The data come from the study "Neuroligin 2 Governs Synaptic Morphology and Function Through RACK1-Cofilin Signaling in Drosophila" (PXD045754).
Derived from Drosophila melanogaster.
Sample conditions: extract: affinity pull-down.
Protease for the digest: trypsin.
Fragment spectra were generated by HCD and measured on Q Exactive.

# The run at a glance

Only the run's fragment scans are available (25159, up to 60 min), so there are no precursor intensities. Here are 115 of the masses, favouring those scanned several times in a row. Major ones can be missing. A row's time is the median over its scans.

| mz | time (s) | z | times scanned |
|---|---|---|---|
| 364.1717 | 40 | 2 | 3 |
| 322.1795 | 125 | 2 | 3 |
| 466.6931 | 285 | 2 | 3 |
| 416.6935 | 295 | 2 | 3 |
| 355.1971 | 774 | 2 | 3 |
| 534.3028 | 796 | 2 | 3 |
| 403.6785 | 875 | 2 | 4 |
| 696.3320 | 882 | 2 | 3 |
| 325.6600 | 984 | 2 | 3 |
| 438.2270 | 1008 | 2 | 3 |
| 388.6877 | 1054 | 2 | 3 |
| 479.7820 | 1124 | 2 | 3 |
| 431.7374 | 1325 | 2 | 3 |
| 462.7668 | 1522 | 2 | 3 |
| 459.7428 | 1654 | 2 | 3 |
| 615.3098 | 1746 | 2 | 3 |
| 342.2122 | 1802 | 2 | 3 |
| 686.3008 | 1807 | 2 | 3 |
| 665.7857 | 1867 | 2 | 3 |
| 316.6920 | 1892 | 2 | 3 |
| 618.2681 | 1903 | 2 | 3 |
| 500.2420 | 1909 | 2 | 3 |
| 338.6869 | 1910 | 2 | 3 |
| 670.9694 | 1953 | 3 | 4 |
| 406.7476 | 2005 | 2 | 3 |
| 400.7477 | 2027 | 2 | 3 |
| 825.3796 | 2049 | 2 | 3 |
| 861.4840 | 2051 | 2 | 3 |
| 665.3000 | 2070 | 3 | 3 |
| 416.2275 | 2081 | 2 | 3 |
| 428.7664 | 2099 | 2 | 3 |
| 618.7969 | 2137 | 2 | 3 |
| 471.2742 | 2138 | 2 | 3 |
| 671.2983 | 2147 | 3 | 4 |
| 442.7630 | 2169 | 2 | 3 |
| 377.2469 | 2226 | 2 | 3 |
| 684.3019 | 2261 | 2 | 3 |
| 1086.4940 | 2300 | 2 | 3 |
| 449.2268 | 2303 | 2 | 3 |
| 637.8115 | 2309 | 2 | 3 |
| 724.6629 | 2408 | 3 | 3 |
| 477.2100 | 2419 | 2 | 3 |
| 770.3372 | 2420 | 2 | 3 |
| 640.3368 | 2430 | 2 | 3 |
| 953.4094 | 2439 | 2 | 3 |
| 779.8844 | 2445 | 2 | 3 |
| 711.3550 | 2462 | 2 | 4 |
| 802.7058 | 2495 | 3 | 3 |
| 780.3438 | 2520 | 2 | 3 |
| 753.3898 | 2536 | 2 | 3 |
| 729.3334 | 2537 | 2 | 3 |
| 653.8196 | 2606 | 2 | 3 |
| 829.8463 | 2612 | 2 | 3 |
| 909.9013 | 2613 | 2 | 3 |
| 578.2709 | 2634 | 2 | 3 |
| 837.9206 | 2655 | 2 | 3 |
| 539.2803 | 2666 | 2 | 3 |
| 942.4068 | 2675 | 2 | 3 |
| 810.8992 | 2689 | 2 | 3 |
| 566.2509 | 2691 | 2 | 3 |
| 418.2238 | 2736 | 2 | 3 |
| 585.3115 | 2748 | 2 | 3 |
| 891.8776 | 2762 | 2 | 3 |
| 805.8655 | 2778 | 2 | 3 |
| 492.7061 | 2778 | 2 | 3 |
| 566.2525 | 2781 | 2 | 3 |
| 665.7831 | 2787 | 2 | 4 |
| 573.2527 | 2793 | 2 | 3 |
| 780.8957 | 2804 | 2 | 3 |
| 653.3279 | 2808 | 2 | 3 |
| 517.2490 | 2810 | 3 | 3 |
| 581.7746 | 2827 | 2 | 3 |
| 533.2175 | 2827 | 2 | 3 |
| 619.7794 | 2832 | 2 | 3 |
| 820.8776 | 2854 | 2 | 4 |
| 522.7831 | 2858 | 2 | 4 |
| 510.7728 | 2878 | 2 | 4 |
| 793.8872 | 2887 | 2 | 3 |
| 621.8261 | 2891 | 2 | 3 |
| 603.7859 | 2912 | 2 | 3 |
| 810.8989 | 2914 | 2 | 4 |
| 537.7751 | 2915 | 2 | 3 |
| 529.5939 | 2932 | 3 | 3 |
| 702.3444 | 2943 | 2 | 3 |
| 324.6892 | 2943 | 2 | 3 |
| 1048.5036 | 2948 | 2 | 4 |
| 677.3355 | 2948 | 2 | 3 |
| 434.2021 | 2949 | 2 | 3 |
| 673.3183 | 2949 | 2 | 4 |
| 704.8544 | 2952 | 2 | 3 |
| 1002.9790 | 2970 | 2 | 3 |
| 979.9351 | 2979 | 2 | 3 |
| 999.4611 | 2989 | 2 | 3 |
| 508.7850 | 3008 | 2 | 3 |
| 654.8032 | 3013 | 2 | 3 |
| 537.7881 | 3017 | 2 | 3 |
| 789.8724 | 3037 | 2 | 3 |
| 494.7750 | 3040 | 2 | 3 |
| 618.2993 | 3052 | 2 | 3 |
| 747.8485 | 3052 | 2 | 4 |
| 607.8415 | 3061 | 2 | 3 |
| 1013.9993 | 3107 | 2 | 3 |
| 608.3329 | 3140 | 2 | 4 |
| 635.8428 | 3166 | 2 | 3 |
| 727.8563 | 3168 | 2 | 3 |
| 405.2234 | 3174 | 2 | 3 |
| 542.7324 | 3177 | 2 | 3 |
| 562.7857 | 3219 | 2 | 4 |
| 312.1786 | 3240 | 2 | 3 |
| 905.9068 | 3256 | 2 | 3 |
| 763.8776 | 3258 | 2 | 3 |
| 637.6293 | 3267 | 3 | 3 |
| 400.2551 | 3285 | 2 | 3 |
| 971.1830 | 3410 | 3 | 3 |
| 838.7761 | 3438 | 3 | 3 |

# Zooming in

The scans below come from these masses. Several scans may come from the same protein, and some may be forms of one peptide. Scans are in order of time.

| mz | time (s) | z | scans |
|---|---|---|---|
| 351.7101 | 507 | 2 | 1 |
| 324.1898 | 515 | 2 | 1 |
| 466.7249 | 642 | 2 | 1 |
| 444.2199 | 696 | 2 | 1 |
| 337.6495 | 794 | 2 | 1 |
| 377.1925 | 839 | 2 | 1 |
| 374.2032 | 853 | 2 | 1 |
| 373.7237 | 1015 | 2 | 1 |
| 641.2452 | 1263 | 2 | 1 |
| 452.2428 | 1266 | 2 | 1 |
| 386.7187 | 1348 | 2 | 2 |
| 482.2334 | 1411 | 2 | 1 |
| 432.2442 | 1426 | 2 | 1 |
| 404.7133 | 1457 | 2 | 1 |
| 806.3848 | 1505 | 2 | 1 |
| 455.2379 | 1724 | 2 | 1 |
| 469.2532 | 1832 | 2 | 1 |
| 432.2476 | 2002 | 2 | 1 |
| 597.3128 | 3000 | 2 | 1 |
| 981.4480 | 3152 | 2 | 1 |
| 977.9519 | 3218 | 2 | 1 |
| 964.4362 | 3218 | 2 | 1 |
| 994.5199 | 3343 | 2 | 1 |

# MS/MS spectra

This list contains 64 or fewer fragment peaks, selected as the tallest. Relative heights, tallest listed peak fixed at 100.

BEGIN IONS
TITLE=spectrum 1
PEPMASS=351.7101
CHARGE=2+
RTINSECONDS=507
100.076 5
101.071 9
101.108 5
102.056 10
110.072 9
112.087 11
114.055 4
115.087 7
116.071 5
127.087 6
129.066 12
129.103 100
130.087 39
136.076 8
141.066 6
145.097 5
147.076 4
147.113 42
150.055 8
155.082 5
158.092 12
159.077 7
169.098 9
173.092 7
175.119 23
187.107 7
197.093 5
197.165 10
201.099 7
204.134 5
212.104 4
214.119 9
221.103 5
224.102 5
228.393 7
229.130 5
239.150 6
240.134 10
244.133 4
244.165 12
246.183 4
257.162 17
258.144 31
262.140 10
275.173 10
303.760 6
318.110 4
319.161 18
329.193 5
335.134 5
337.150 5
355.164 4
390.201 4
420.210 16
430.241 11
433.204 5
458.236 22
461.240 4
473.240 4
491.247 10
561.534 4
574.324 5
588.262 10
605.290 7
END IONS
Fragment annotation:
  147.113 y1
  262.140 y2
  319.161 y3
  390.201 y4
  461.240 y5
  574.324 y6
  129.103 y1-H2O
  130.087 y1-NH3
  244.133 y2-H2O
  101.108 a1
Assignment: KIAAGDK (99%)
From: LD03170p (RhoGEF4, Q9VS45)

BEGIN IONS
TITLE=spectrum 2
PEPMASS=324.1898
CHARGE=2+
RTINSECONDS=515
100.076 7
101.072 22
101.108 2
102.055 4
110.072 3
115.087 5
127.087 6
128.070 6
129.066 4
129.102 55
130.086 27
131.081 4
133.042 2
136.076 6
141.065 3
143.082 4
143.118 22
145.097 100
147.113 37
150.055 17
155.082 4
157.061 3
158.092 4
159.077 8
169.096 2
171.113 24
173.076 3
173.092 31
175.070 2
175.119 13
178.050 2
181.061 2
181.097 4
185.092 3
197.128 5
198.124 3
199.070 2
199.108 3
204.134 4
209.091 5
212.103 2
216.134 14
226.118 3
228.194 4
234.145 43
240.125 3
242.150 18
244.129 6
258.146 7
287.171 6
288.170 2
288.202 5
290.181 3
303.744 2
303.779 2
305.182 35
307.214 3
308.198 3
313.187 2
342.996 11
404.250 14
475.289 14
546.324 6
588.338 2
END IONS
Fragment annotation:
  147.113 y1
  234.145 y2
  305.182 y3
  404.250 y4
  475.289 y5
  546.324 y6
  173.092 b2
  244.129 b3
  129.102 y1-H2O
  130.086 y1-NH3
  287.171 y3-H2O
  155.082 b2-H2O
  226.118 b3-H2O
  145.097 a2
  216.134 a3
  115.087 internal AA-CO
  131.081 internal AS-CO
  141.065 internal AS-H2O
  143.082 internal AA
  143.118 internal AV-CO
  159.077 internal AS
  171.113 internal AV
  242.150 internal AAV
  258.146 internal VAS
  313.187 internal AAVA
  101.108 immonium K
Assignment: TAAVASK (99%)
From: Myosin heavy chain, non-muscle (zip, Q99323)

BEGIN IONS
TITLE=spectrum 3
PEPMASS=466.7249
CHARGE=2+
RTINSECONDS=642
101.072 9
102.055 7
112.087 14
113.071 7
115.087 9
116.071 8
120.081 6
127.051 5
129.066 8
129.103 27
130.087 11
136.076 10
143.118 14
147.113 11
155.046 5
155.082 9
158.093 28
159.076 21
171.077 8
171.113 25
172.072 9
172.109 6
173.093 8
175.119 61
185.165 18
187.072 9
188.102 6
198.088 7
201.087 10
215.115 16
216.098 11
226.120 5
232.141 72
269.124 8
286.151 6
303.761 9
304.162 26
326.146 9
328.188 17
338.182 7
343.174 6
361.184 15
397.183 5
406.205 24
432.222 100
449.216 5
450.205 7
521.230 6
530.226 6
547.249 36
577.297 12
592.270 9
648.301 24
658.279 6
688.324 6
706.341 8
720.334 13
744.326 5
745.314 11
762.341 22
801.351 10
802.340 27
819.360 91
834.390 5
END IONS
Fragment annotation:
  175.119 y1
  232.141 y2
  361.184 y3
  432.222 y4
  547.249 y5
  648.301 y6
  762.341 y7
  819.360 y8
  171.113 b2
  158.093 y1-NH3
  215.115 y2-NH3
  343.174 y3-H2O
  530.226 y5-NH3
  744.326 y7-H2O
  745.314 y7-NH3
  801.351 y8-H2O
  802.340 y8-NH3
  143.118 a2
  159.076 internal DA-CO
  172.072 internal GN
  173.093 internal AE-CO
  187.072 internal DA
  188.102 internal NT-CO
  198.088 internal NT-H2O
  201.087 internal AE
  216.098 internal NT
  102.055 immonium E
  112.087 immonium R-NH3
Assignment: IGNTDAEGR (99%)
From: Dipeptidase B, isoform A (Dip-B, Q9VFQ9)

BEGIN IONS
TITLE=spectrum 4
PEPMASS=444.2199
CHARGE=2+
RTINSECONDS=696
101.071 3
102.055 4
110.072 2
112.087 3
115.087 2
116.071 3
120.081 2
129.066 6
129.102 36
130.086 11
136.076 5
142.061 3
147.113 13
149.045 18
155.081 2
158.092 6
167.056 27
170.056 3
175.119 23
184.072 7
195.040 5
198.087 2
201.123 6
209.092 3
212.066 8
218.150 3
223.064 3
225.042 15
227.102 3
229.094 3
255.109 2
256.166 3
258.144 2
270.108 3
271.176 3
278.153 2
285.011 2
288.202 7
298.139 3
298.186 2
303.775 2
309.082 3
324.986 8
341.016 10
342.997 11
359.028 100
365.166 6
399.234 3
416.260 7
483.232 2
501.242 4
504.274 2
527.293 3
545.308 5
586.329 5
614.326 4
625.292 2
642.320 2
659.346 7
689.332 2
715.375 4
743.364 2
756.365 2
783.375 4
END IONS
Fragment annotation:
  175.119 y1
  288.202 y2
  416.260 y3
  545.308 y4
  659.346 y5
  229.094 b2
  158.092 y1-NH3
  271.176 y2-NH3
  399.234 y3-NH3
  527.293 y4-H2O
  642.320 y5-NH3
  756.365 y6-NH3
  212.066 b2-NH3
  101.071 immonium Q
  102.055 immonium E
  112.087 immonium R-NH3
Assignment: NNNEQLR (99%)
From: COP9 signalosome complex subunit 3 (CSN3, Q8SYG2)

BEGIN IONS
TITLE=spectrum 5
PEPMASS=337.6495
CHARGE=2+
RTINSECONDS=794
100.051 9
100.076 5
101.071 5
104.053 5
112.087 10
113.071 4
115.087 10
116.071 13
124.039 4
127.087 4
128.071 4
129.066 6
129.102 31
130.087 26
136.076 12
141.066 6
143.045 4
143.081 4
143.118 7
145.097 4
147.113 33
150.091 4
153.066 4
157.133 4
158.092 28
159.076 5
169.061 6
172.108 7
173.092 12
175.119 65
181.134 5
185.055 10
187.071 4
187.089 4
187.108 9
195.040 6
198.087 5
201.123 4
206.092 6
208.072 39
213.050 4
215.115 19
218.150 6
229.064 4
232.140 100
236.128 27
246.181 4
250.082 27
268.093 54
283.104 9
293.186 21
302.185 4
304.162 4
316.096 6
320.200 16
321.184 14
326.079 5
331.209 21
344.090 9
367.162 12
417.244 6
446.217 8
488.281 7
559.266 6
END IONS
Fragment annotation: -
Assignment: no peptide assigned

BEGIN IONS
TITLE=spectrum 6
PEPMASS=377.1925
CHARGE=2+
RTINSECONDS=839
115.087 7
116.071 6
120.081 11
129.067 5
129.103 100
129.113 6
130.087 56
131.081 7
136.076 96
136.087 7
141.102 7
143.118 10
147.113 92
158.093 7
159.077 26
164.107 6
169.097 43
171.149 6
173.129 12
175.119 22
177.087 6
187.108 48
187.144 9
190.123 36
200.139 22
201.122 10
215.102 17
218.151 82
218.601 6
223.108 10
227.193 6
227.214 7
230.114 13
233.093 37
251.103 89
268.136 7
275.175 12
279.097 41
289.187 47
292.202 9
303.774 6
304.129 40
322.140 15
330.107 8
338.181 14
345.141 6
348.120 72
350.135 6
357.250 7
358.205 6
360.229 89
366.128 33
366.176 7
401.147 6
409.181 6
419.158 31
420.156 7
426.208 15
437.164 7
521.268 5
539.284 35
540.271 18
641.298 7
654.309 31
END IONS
Fragment annotation:
  147.113 y1
  218.151 y2
  289.187 y3
  539.284 y5
  654.309 y6
  215.102 b2
  129.103 y1-H2O
  130.087 y1-NH3
  200.139 y2-H2O
  201.122 y2-NH3
  358.205 y4-H2O
  521.268 y5-H2O
  187.108 a2
  230.114 internal SAA
  304.129 internal YSA-H2O
  322.140 internal YSA
  348.120 internal DYS-H2O
  366.128 internal DYS
  437.164 internal DYSA
  136.076 immonium Y
Assignment: VDYSAAK (95%)
From: Myosin heavy chain, non-muscle (zip, Q99323)

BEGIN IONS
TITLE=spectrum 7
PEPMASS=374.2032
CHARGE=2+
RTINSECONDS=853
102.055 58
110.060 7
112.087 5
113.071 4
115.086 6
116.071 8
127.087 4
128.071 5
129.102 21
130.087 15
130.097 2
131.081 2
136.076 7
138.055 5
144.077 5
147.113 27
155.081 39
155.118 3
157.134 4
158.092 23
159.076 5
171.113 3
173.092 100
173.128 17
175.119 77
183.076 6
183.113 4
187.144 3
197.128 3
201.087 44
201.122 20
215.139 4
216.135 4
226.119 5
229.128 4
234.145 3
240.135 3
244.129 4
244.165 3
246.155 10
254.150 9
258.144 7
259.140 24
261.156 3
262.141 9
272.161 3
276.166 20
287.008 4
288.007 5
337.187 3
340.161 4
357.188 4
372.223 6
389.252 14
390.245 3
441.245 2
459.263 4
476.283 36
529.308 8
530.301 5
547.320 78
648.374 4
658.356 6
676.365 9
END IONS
Fragment annotation:
  175.119 y1
  276.166 y2
  389.252 y3
  476.283 y4
  547.320 y5
  676.365 y6
  201.087 b2
  158.092 y1-NH3
  259.140 y2-NH3
  372.223 y3-NH3
  529.308 y5-H2O
  658.356 y6-H2O
  183.076 b2-H2O
  173.092 a2
  244.129 a3
  131.081 internal AS-CO
  159.076 internal AS
  173.128 internal SL-CO
  183.113 internal SL-H2O
  187.144 internal LT-CO
  197.128 internal LT-H2O
  201.122 internal SL
  215.139 internal LT
  254.150 internal ASL-H2O
  272.161 internal ASL
  102.055 immonium E
  112.087 immonium R-NH3
Assignment: AEASLTR (99%)
From: SUMO-activating enzyme subunit 1 (CG12276, A0ANV7)

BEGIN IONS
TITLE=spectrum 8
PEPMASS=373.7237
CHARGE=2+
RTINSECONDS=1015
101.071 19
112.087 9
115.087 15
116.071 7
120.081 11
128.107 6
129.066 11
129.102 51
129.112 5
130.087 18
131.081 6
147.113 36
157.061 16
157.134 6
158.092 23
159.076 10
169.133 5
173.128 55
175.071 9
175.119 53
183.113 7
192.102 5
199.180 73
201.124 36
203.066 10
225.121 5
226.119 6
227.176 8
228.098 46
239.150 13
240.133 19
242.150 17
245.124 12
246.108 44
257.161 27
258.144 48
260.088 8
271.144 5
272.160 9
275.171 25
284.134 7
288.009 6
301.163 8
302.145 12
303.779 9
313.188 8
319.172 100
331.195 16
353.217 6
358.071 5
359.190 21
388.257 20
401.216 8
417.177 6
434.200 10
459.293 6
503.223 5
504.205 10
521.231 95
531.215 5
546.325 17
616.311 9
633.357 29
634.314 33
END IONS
Fragment annotation:
  147.113 y1
  275.171 y2
  388.257 y3
  459.293 y4
  546.325 y5
  633.357 y6
  201.124 b2
  359.190 b4
  129.102 y1-H2O
  130.087 y1-NH3
  257.161 y2-H2O
  258.144 y2-NH3
  183.113 b2-H2O
  173.128 a2
  331.195 a4
  228.098 internal SSA-H2O
  246.108 internal SSA
  272.160 internal SAL
  313.188 internal ALQ
  101.071 immonium Q
Assignment: ISSALQK (95%)
From: Cullin-2 (Cul2, Q9V9R2)

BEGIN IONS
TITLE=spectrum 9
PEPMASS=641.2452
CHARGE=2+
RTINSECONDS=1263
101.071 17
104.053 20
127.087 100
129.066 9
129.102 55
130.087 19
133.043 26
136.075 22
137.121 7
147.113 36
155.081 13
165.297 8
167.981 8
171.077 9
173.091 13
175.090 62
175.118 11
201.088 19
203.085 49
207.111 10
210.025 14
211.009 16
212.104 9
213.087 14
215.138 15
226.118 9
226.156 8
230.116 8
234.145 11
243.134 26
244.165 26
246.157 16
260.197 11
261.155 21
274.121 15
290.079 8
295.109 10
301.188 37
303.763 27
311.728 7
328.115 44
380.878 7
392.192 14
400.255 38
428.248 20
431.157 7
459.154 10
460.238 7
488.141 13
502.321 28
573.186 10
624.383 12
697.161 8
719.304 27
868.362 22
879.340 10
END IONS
Fragment annotation:
  147.113 y1
  261.155 y2
  392.192 y3
  719.304 y6
  879.340 y7
  203.085 b2
  274.121 b3
  129.102 y1-H2O
  130.087 y1-NH3
  431.157 y7-H2O(2+)
  175.090 a2
  328.115 internal PDD
  459.154 internal PDDM
  488.141 internal C(+57.02)PDD
  104.053 immonium M
  133.043 immonium C(cam)
Assignment: AMAEC(+57.02)PDDMNK (90%)
From: Gem-associated protein 5 (rig, Q86BY9)

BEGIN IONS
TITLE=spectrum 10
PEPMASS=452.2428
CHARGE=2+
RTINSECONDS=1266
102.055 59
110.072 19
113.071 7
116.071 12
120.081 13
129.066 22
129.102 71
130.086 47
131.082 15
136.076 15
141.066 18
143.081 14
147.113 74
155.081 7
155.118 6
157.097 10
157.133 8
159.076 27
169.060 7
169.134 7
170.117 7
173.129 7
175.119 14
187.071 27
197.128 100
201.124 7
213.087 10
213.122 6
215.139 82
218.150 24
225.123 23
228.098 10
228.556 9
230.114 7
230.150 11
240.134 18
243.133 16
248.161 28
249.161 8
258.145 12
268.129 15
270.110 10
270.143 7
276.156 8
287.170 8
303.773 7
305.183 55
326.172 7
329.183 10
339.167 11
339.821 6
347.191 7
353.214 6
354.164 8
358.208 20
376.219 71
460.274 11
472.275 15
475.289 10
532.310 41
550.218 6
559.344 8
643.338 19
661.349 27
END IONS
Fragment annotation:
  147.113 y1
  248.161 y2
  305.183 y3
  376.219 y4
  475.289 y5
  532.310 y6
  661.349 y7
  243.133 b2
  129.102 y1-H2O
  130.086 y1-NH3
  230.150 y2-H2O
  287.170 y3-H2O
  358.208 y4-H2O
  258.145 y6-NH3(2+)
  643.338 y7-H2O
  225.123 b2-H2O
  354.164 b3-H2O
  102.055 a1
  215.139 a2
  129.066 internal AG
  131.082 internal GT-CO
  141.066 internal GT-H2O
  157.097 internal GV
  159.076 internal GT
  169.060 internal EG-H2O
  187.071 internal EG
  230.114 internal AGT
  329.183 internal VAGT
Assignment: ELEGVAGTK (99%)
From: RE08455p (CG4752, Q8MS45)

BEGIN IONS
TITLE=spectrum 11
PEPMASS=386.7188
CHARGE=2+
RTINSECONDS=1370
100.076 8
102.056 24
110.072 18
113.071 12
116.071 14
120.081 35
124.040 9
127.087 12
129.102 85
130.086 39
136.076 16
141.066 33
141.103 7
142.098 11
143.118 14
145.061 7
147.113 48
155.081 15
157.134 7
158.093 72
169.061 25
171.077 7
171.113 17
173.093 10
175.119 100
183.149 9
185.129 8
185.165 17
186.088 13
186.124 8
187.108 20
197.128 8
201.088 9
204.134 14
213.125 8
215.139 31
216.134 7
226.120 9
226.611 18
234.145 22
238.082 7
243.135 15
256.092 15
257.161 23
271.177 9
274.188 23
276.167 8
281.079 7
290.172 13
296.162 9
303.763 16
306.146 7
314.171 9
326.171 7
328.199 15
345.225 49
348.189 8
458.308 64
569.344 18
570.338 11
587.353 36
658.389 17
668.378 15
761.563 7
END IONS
Fragment annotation:
  175.119 y1
  274.188 y2
  345.225 y3
  458.308 y4
  587.353 y5
  658.389 y6
  186.088 b2
  257.161 y2-NH3
  328.199 y3-NH3
  569.344 y5-H2O
  169.061 b2-NH3
  158.093 a2
  296.162 internal AEL-H2O
  314.171 internal AEL
  102.056 immonium E
Assignment: NAELAVR (98%)
From: RE08455p (CG4752, Q8MS45)

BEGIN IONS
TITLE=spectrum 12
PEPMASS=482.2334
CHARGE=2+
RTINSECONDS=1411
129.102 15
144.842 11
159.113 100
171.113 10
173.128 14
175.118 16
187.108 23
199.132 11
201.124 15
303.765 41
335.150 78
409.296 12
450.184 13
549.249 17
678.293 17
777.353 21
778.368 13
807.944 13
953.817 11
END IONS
Fragment annotation:
  175.118 y1
  335.150 y2
  450.184 y3
  549.249 y4
  678.293 y5
  777.353 y6
  187.108 b2
  159.113 a2
Assignment: SVVEVDC(+57.02)R (99%)
From: RE08455p (CG4752, Q8MS45)

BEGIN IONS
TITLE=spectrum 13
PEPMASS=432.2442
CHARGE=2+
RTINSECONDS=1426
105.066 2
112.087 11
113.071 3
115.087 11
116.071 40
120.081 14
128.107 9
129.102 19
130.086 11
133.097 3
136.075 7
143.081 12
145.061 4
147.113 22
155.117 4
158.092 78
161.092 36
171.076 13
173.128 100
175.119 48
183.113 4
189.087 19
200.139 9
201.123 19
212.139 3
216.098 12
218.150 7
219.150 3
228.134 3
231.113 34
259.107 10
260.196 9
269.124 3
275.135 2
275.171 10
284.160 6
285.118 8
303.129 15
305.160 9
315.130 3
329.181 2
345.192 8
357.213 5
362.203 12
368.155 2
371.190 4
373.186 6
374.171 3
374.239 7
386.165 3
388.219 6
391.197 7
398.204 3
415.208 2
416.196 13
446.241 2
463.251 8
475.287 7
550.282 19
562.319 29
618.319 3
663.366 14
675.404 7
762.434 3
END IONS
Fragment annotation:
  147.113 y1
  260.196 y2
  374.239 y3
  475.287 y4
  562.319 y5
  675.404 y6
  762.434 y7
  189.087 b2
  129.102 y1-H2O
  130.086 y1-NH3
  357.213 y3-NH3
  171.076 b2-H2O
  284.160 b3-H2O
  371.190 b4-H2O
  161.092 a2
  285.118 internal STN-H2O
  303.129 internal STN
  329.181 internal TNI
Assignment: TSISTNIK (99%)
From: RE08455p (CG4752, Q8MS45)

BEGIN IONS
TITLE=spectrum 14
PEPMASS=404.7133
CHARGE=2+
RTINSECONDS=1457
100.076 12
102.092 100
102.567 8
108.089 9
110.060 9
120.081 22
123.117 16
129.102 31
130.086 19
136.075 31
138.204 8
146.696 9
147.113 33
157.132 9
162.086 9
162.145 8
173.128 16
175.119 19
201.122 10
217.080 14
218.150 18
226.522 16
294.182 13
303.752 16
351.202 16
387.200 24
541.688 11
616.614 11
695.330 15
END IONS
Fragment annotation:
  147.113 y1
  294.182 y2
  351.202 y3
  695.330 y6
  201.122 b2
  129.102 y1-H2O
  130.086 y1-NH3
  173.128 a2
  120.081 immonium F
Assignment: LSEQGFK (85%)
From: RE08455p (CG4752, Q8MS45)

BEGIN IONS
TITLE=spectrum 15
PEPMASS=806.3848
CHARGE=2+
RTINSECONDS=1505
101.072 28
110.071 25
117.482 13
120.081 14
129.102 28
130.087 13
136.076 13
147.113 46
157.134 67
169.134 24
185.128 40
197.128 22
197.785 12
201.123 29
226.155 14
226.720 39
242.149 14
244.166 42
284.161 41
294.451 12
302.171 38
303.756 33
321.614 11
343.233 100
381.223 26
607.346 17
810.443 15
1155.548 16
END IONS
Fragment annotation:
  147.113 y1
  244.166 y2
  381.223 y3
  810.443 y7
  1155.548 y10
  185.128 b2
  242.149 b3
  129.102 y1-H2O
  130.087 y1-NH3
  226.155 y2-H2O
  157.134 a2
  284.161 internal LTS-H2O
  302.171 internal LTS
  101.072 immonium Q
  110.071 immonium H
Assignment: ALGSQDDDLTSQHPK (99%)
From: COP9 signalosome complex subunit 3 (CSN3, Q8SYG2)

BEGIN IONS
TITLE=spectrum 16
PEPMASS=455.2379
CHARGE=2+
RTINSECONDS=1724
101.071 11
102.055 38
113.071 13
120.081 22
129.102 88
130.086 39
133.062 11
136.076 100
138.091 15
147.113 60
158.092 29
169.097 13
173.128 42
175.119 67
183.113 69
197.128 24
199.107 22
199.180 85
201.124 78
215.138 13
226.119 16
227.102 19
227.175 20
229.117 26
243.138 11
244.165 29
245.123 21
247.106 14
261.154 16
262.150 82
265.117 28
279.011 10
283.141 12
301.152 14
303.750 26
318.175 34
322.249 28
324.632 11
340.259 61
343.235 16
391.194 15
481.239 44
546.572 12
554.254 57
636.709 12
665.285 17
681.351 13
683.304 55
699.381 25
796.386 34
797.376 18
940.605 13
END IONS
Fragment annotation:
  175.119 y1
  262.150 y2
  391.194 y3
  554.254 y4
  683.304 y5
  796.386 y6
  227.175 b2
  158.092 y1-NH3
  245.123 y2-NH3
  665.285 y5-H2O
  199.180 a2
  102.055 immonium E
  136.076 immonium Y
Assignment: ILEYESR (98%)
From: Cullin-2 (Cul2, Q9V9R2)

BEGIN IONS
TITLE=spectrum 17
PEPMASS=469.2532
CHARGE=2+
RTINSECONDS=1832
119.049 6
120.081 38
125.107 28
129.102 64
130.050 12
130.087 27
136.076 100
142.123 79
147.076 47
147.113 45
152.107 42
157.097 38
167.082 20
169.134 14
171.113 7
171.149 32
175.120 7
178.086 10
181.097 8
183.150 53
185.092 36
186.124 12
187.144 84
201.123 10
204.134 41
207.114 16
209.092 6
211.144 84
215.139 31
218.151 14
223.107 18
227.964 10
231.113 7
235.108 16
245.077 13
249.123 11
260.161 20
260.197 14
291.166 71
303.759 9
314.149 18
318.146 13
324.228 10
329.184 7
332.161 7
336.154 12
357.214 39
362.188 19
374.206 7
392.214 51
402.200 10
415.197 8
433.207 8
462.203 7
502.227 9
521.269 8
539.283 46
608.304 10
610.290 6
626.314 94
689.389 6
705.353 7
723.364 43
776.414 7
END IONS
Fragment annotation:
  147.113 y1
  204.134 y2
  291.166 y3
  392.214 y4
  539.283 y5
  626.314 y6
  723.364 y7
  362.188 y7(2+)
  215.139 b2
  129.102 y1-H2O
  130.087 y1-NH3
  186.124 y2-H2O
  374.206 y4-H2O
  521.269 y5-H2O
  608.304 y6-H2O
  705.353 y7-H2O
  187.144 a2
  314.149 internal PSF-H2O
  318.146 internal SFT-H2O
  332.161 internal PSF
  336.154 internal SFT
  433.207 internal TPSF
  120.081 immonium F
Assignment: LTPSFTSGK (99%)
From: Probable cytochrome P450 6d5 (Cyp6d5, Q9VFP1)

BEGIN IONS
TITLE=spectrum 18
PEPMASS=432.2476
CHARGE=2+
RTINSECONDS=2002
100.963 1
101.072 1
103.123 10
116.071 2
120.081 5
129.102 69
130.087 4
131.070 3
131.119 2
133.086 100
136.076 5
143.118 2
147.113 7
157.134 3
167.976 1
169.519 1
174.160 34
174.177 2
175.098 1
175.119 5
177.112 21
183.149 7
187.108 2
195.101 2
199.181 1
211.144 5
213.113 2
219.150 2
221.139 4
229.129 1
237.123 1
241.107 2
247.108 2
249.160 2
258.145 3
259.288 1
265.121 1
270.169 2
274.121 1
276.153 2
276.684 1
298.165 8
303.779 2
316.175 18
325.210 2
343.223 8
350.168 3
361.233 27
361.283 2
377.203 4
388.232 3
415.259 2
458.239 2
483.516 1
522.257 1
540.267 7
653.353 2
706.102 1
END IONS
Fragment annotation:
  147.113 y1
  276.153 y2
  377.203 y3
  540.267 y4
  653.353 y5
  211.144 b2
  129.102 y1-H2O
  130.087 y1-NH3
  258.145 y2-H2O
  522.257 y4-H2O
  183.149 a2
  136.076 immonium Y
Assignment: LPIYTEK (85%)
From: Myosin heavy chain, non-muscle (zip, Q99323)

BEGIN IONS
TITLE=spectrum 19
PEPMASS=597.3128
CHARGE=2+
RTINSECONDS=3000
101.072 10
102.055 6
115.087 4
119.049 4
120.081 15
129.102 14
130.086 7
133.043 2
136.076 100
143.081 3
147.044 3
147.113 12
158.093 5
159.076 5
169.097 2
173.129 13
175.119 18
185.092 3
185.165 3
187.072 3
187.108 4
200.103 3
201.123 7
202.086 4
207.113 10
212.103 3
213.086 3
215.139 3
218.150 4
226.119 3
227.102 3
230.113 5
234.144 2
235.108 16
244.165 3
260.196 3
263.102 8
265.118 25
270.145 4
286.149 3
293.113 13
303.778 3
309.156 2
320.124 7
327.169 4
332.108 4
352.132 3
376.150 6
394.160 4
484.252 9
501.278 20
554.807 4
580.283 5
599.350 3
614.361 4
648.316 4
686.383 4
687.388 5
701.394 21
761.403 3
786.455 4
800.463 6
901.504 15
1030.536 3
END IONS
Fragment annotation:
  175.119 y1
  501.278 y4
  614.361 y5
  701.394 y6
  800.463 y7
  901.504 y8
  293.113 b2
  394.160 b3
  158.093 y1-NH3
  286.149 y2-NH3
  484.252 y4-NH3
  376.150 b3-H2O
  265.118 a2
  169.097 internal VS-H2O
  173.129 internal TV-CO
  187.108 internal VS
  201.123 internal TV
  212.103 internal TQ-H2O
  230.113 internal TQ
  309.156 internal PTQ-H2O
  327.169 internal PTQ
  101.072 immonium Q
  102.055 immonium E
  136.076 immonium Y
Assignment: YETVSIPTQR (99%)
From: SUMO-activating enzyme subunit 1 (CG12276, A0ANV7)

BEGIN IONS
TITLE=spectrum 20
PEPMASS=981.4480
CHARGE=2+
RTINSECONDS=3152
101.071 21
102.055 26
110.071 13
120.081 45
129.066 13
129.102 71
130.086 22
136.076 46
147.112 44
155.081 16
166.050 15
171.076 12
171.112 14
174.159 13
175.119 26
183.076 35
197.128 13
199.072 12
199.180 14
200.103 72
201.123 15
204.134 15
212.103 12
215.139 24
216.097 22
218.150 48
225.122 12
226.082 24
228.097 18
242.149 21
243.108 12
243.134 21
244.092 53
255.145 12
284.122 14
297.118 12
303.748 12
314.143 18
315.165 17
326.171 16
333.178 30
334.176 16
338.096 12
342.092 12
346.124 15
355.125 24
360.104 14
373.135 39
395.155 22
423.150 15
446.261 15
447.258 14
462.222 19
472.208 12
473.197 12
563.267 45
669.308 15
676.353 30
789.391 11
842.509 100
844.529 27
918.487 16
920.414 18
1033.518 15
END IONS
Fragment annotation:
  147.112 y1
  218.150 y2
  333.178 y3
  462.222 y4
  563.267 y5
  676.353 y6
  918.487 y8
  1033.518 y9
  200.103 b2
  314.143 b3
  129.102 y1-H2O
  130.086 y1-NH3
  201.123 y2-NH3
  315.165 y3-H2O
  183.076 b2-NH3
  297.118 b3-NH3
  342.092 internal EDD-H2O
  346.124 internal TED
  355.125 internal NEE-H2O
  360.104 internal EDD
  373.135 internal NEE
  101.071 immonium Q
  102.055 immonium E
Assignment: AQNEELEDDLQ(+0.98)LTEDAK (95%)
From: Myosin heavy chain, non-muscle (zip, Q99323)

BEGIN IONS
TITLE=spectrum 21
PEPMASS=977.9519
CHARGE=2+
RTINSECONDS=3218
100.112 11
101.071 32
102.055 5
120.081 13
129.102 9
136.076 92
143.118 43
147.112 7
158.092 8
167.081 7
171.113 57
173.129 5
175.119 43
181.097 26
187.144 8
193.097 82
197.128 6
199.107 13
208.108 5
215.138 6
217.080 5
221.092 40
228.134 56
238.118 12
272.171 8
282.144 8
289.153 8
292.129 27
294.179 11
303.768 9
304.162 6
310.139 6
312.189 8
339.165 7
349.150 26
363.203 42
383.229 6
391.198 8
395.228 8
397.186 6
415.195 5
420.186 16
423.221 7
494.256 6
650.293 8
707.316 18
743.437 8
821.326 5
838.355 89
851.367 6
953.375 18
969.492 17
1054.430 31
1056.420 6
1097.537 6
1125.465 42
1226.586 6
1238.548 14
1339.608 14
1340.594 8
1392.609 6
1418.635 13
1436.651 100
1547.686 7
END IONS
Fragment annotation:
  175.119 y1
  304.162 y2
  650.293 y5
  707.316 y6
  838.355 y7
  953.375 y8
  1054.430 y9
  1125.465 y10
  1238.548 y11
  1339.608 y12
  1436.651 y13
  171.113 b2
  228.134 b3
  391.198 b4
  158.092 y1-NH3
  415.195 y3-NH3
  821.326 y7-NH3
  1418.635 y13-H2O
  1547.686 y14-NH3
  143.118 a2
  363.203 a4
  181.097 internal PT-H2O
  187.144 internal TL-CO
  193.097 internal GY-CO
  197.128 internal TL-H2O
  199.107 internal PT
  215.138 internal TL
  217.080 internal TD
  221.092 internal GY
  292.129 internal YQ
  349.150 internal GYQ
  383.229 internal PTLA
  101.071 immonium Q
  102.055 immonium E
  136.076 immonium Y
Assignment: AVGYQPTLATDMGSMQER (99%)
From: ATP synthase subunit beta, mitochondrial (ATPsynbeta, Q05825)

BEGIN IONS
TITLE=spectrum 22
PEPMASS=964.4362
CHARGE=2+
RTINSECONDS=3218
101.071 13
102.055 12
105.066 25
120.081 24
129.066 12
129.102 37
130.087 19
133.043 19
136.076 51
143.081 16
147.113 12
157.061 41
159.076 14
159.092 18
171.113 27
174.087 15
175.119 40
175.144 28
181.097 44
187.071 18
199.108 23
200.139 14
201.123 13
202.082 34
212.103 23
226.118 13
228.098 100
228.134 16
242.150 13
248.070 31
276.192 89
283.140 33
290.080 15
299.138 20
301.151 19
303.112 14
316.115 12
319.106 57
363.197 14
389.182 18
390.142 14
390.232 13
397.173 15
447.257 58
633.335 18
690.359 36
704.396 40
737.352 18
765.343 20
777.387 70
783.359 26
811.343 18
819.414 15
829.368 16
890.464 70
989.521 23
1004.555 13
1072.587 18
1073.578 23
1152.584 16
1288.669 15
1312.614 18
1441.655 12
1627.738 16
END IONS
Fragment annotation:
  175.119 y1
  363.197 y3
  704.396 y6
  819.414 y7
  890.464 y8
  989.521 y9
  1152.584 y10
  1312.614 y11
  1441.655 y12
  1627.738 y14
  202.082 b2
  301.151 b3
  283.140 b3-H2O
  174.087 a2
  316.115 internal GEE
  102.055 immonium E
  133.043 immonium C(cam)
  136.076 immonium Y
Assignment: NSVGEEC(+57.02)YVADEVITSR (99%)
From: Dipeptidase B, isoform A (Dip-B, Q9VFQ9)

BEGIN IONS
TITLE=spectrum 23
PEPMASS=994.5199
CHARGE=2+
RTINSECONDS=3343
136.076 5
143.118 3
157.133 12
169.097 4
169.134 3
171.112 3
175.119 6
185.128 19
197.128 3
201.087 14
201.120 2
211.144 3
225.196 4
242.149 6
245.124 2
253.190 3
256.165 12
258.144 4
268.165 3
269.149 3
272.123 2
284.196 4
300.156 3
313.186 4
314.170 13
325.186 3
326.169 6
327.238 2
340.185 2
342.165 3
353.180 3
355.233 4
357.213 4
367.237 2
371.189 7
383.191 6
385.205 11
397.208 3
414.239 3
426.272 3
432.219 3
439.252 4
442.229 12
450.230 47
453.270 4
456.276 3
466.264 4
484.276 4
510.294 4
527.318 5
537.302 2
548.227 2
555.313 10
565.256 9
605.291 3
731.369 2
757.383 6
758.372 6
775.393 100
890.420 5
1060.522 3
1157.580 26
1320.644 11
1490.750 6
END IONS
Fragment annotation:
  175.119 y1
  450.230 y4
  565.256 y5
  775.393 y7
  890.420 y8
  1060.522 y10
  1157.580 y11
  1320.644 y12
  1490.750 y14
  185.128 b2
  256.165 b3
  385.205 b4
  555.313 b6
  245.124 y2-NH3
  432.219 y4-H2O
  548.227 y5-NH3
  757.383 y7-H2O
  758.372 y7-NH3
  537.302 b6-H2O
  157.133 a2
  357.213 a4
  527.318 a6
  143.118 internal LG-CO
  169.097 internal PA
  171.112 internal LG
  201.087 internal AE
  211.144 internal PL
  268.165 internal PAV
  284.196 internal LGI
  300.156 internal ELG
  314.170 internal IAE
  326.169 internal DPL
  371.189 internal AELG
  383.191 internal PAVD
  136.076 immonium Y
Assignment: AIAELGIYPAVDPLDSTSR (99%)
From: ATP synthase subunit beta, mitochondrial (ATPsynbeta, Q05825)

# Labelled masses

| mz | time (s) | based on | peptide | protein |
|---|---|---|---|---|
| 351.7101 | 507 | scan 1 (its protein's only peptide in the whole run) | KIAAGDK | RhoGEF4 (rests on one peptide) |
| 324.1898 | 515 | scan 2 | TAAVASK | zip |
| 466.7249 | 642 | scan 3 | IGNTDAEGR | Dip-B |
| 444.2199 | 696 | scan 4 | NNNEQLR | CSN3 |
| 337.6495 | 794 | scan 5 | unknown | - |
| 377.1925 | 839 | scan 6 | VDYSAAK | zip |
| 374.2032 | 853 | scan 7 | AEASLTR | SUMO-activating enzyme subunit 1 (A0ANV7) |
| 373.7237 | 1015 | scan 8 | ISSALQK | Cul2 |
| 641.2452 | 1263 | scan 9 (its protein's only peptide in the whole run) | AMAEC(+57.02)PDDMNK | rig (rests on one peptide) |
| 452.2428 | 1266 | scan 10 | ELEGVAGTK | RE08455p (Q8MS45) |
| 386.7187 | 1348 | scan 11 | NAELAVR | RE08455p (Q8MS45) |
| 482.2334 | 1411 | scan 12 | SVVEVDC(+57.02)R | RE08455p (Q8MS45) |
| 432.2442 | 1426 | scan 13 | TSISTNIK | RE08455p (Q8MS45) |
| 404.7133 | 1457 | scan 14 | LSEQGFK | RE08455p (Q8MS45) |
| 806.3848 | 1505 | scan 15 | ALGSQDDDLTSQHPK | CSN3 |
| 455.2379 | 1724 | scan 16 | ILEYESR | Cul2 |
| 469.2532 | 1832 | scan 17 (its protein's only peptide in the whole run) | LTPSFTSGK | Cyp6d5 (rests on one peptide) |
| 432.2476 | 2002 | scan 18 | LPIYTEK | zip |
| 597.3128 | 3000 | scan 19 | YETVSIPTQR | SUMO-activating enzyme subunit 1 (A0ANV7) |
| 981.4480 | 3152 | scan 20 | AQNEELEDDLQ(+0.98)LTEDAK | zip |
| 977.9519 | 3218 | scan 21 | AVGYQPTLATDMGSMQER | ATPsynbeta |
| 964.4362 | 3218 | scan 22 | NSVGEEC(+57.02)YVADEVITSR | Dip-B |
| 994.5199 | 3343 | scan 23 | AIAELGIYPAVDPLDSTSR | ATPsynbeta |

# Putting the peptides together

- Scans 2, 6, 18 and 20: 4 peptides of Myosin heavy chain, non-muscle (zip, Q99323). These scans cover residues 178-184, 672-678, 1630-1646 and 1697-1703 of its 2057 residues.
- Scans 3 and 22: 2 peptides of Dipeptidase B, isoform A (Dip-B, Q9VFQ9). These scans cover residues 312-328 and 335-343 of its 508 residues.
- Scans 4 and 15: 2 peptides of COP9 signalosome complex subunit 3 (CSN3, Q8SYG2). These scans cover residues 90-96 and 423-437 of its 445 residues.
- Scans 7 and 19: 2 peptides of SUMO-activating enzyme subunit 1 (CG12276, A0ANV7). These scans cover residues 95-101 and 196-205 of its 337 residues.
- Scans 8 and 16: 2 peptides of Cullin-2 (Cul2, Q9V9R2). These scans cover residues 254-260 and 661-667 of its 753 residues.
- Scans 10, 11, 12, 13 and 14: 5 peptides of RE08455p (CG4752, Q8MS45). These scans cover residues 130-137, 154-162, 562-568, 762-769 and 962-968 of its 1294 residues.
- Scans 21 and 23: 2 peptides of ATP synthase subunit beta, mitochondrial (ATPsynbeta, Q05825). These scans cover residues 305-322 and 365-383 of its 505 residues.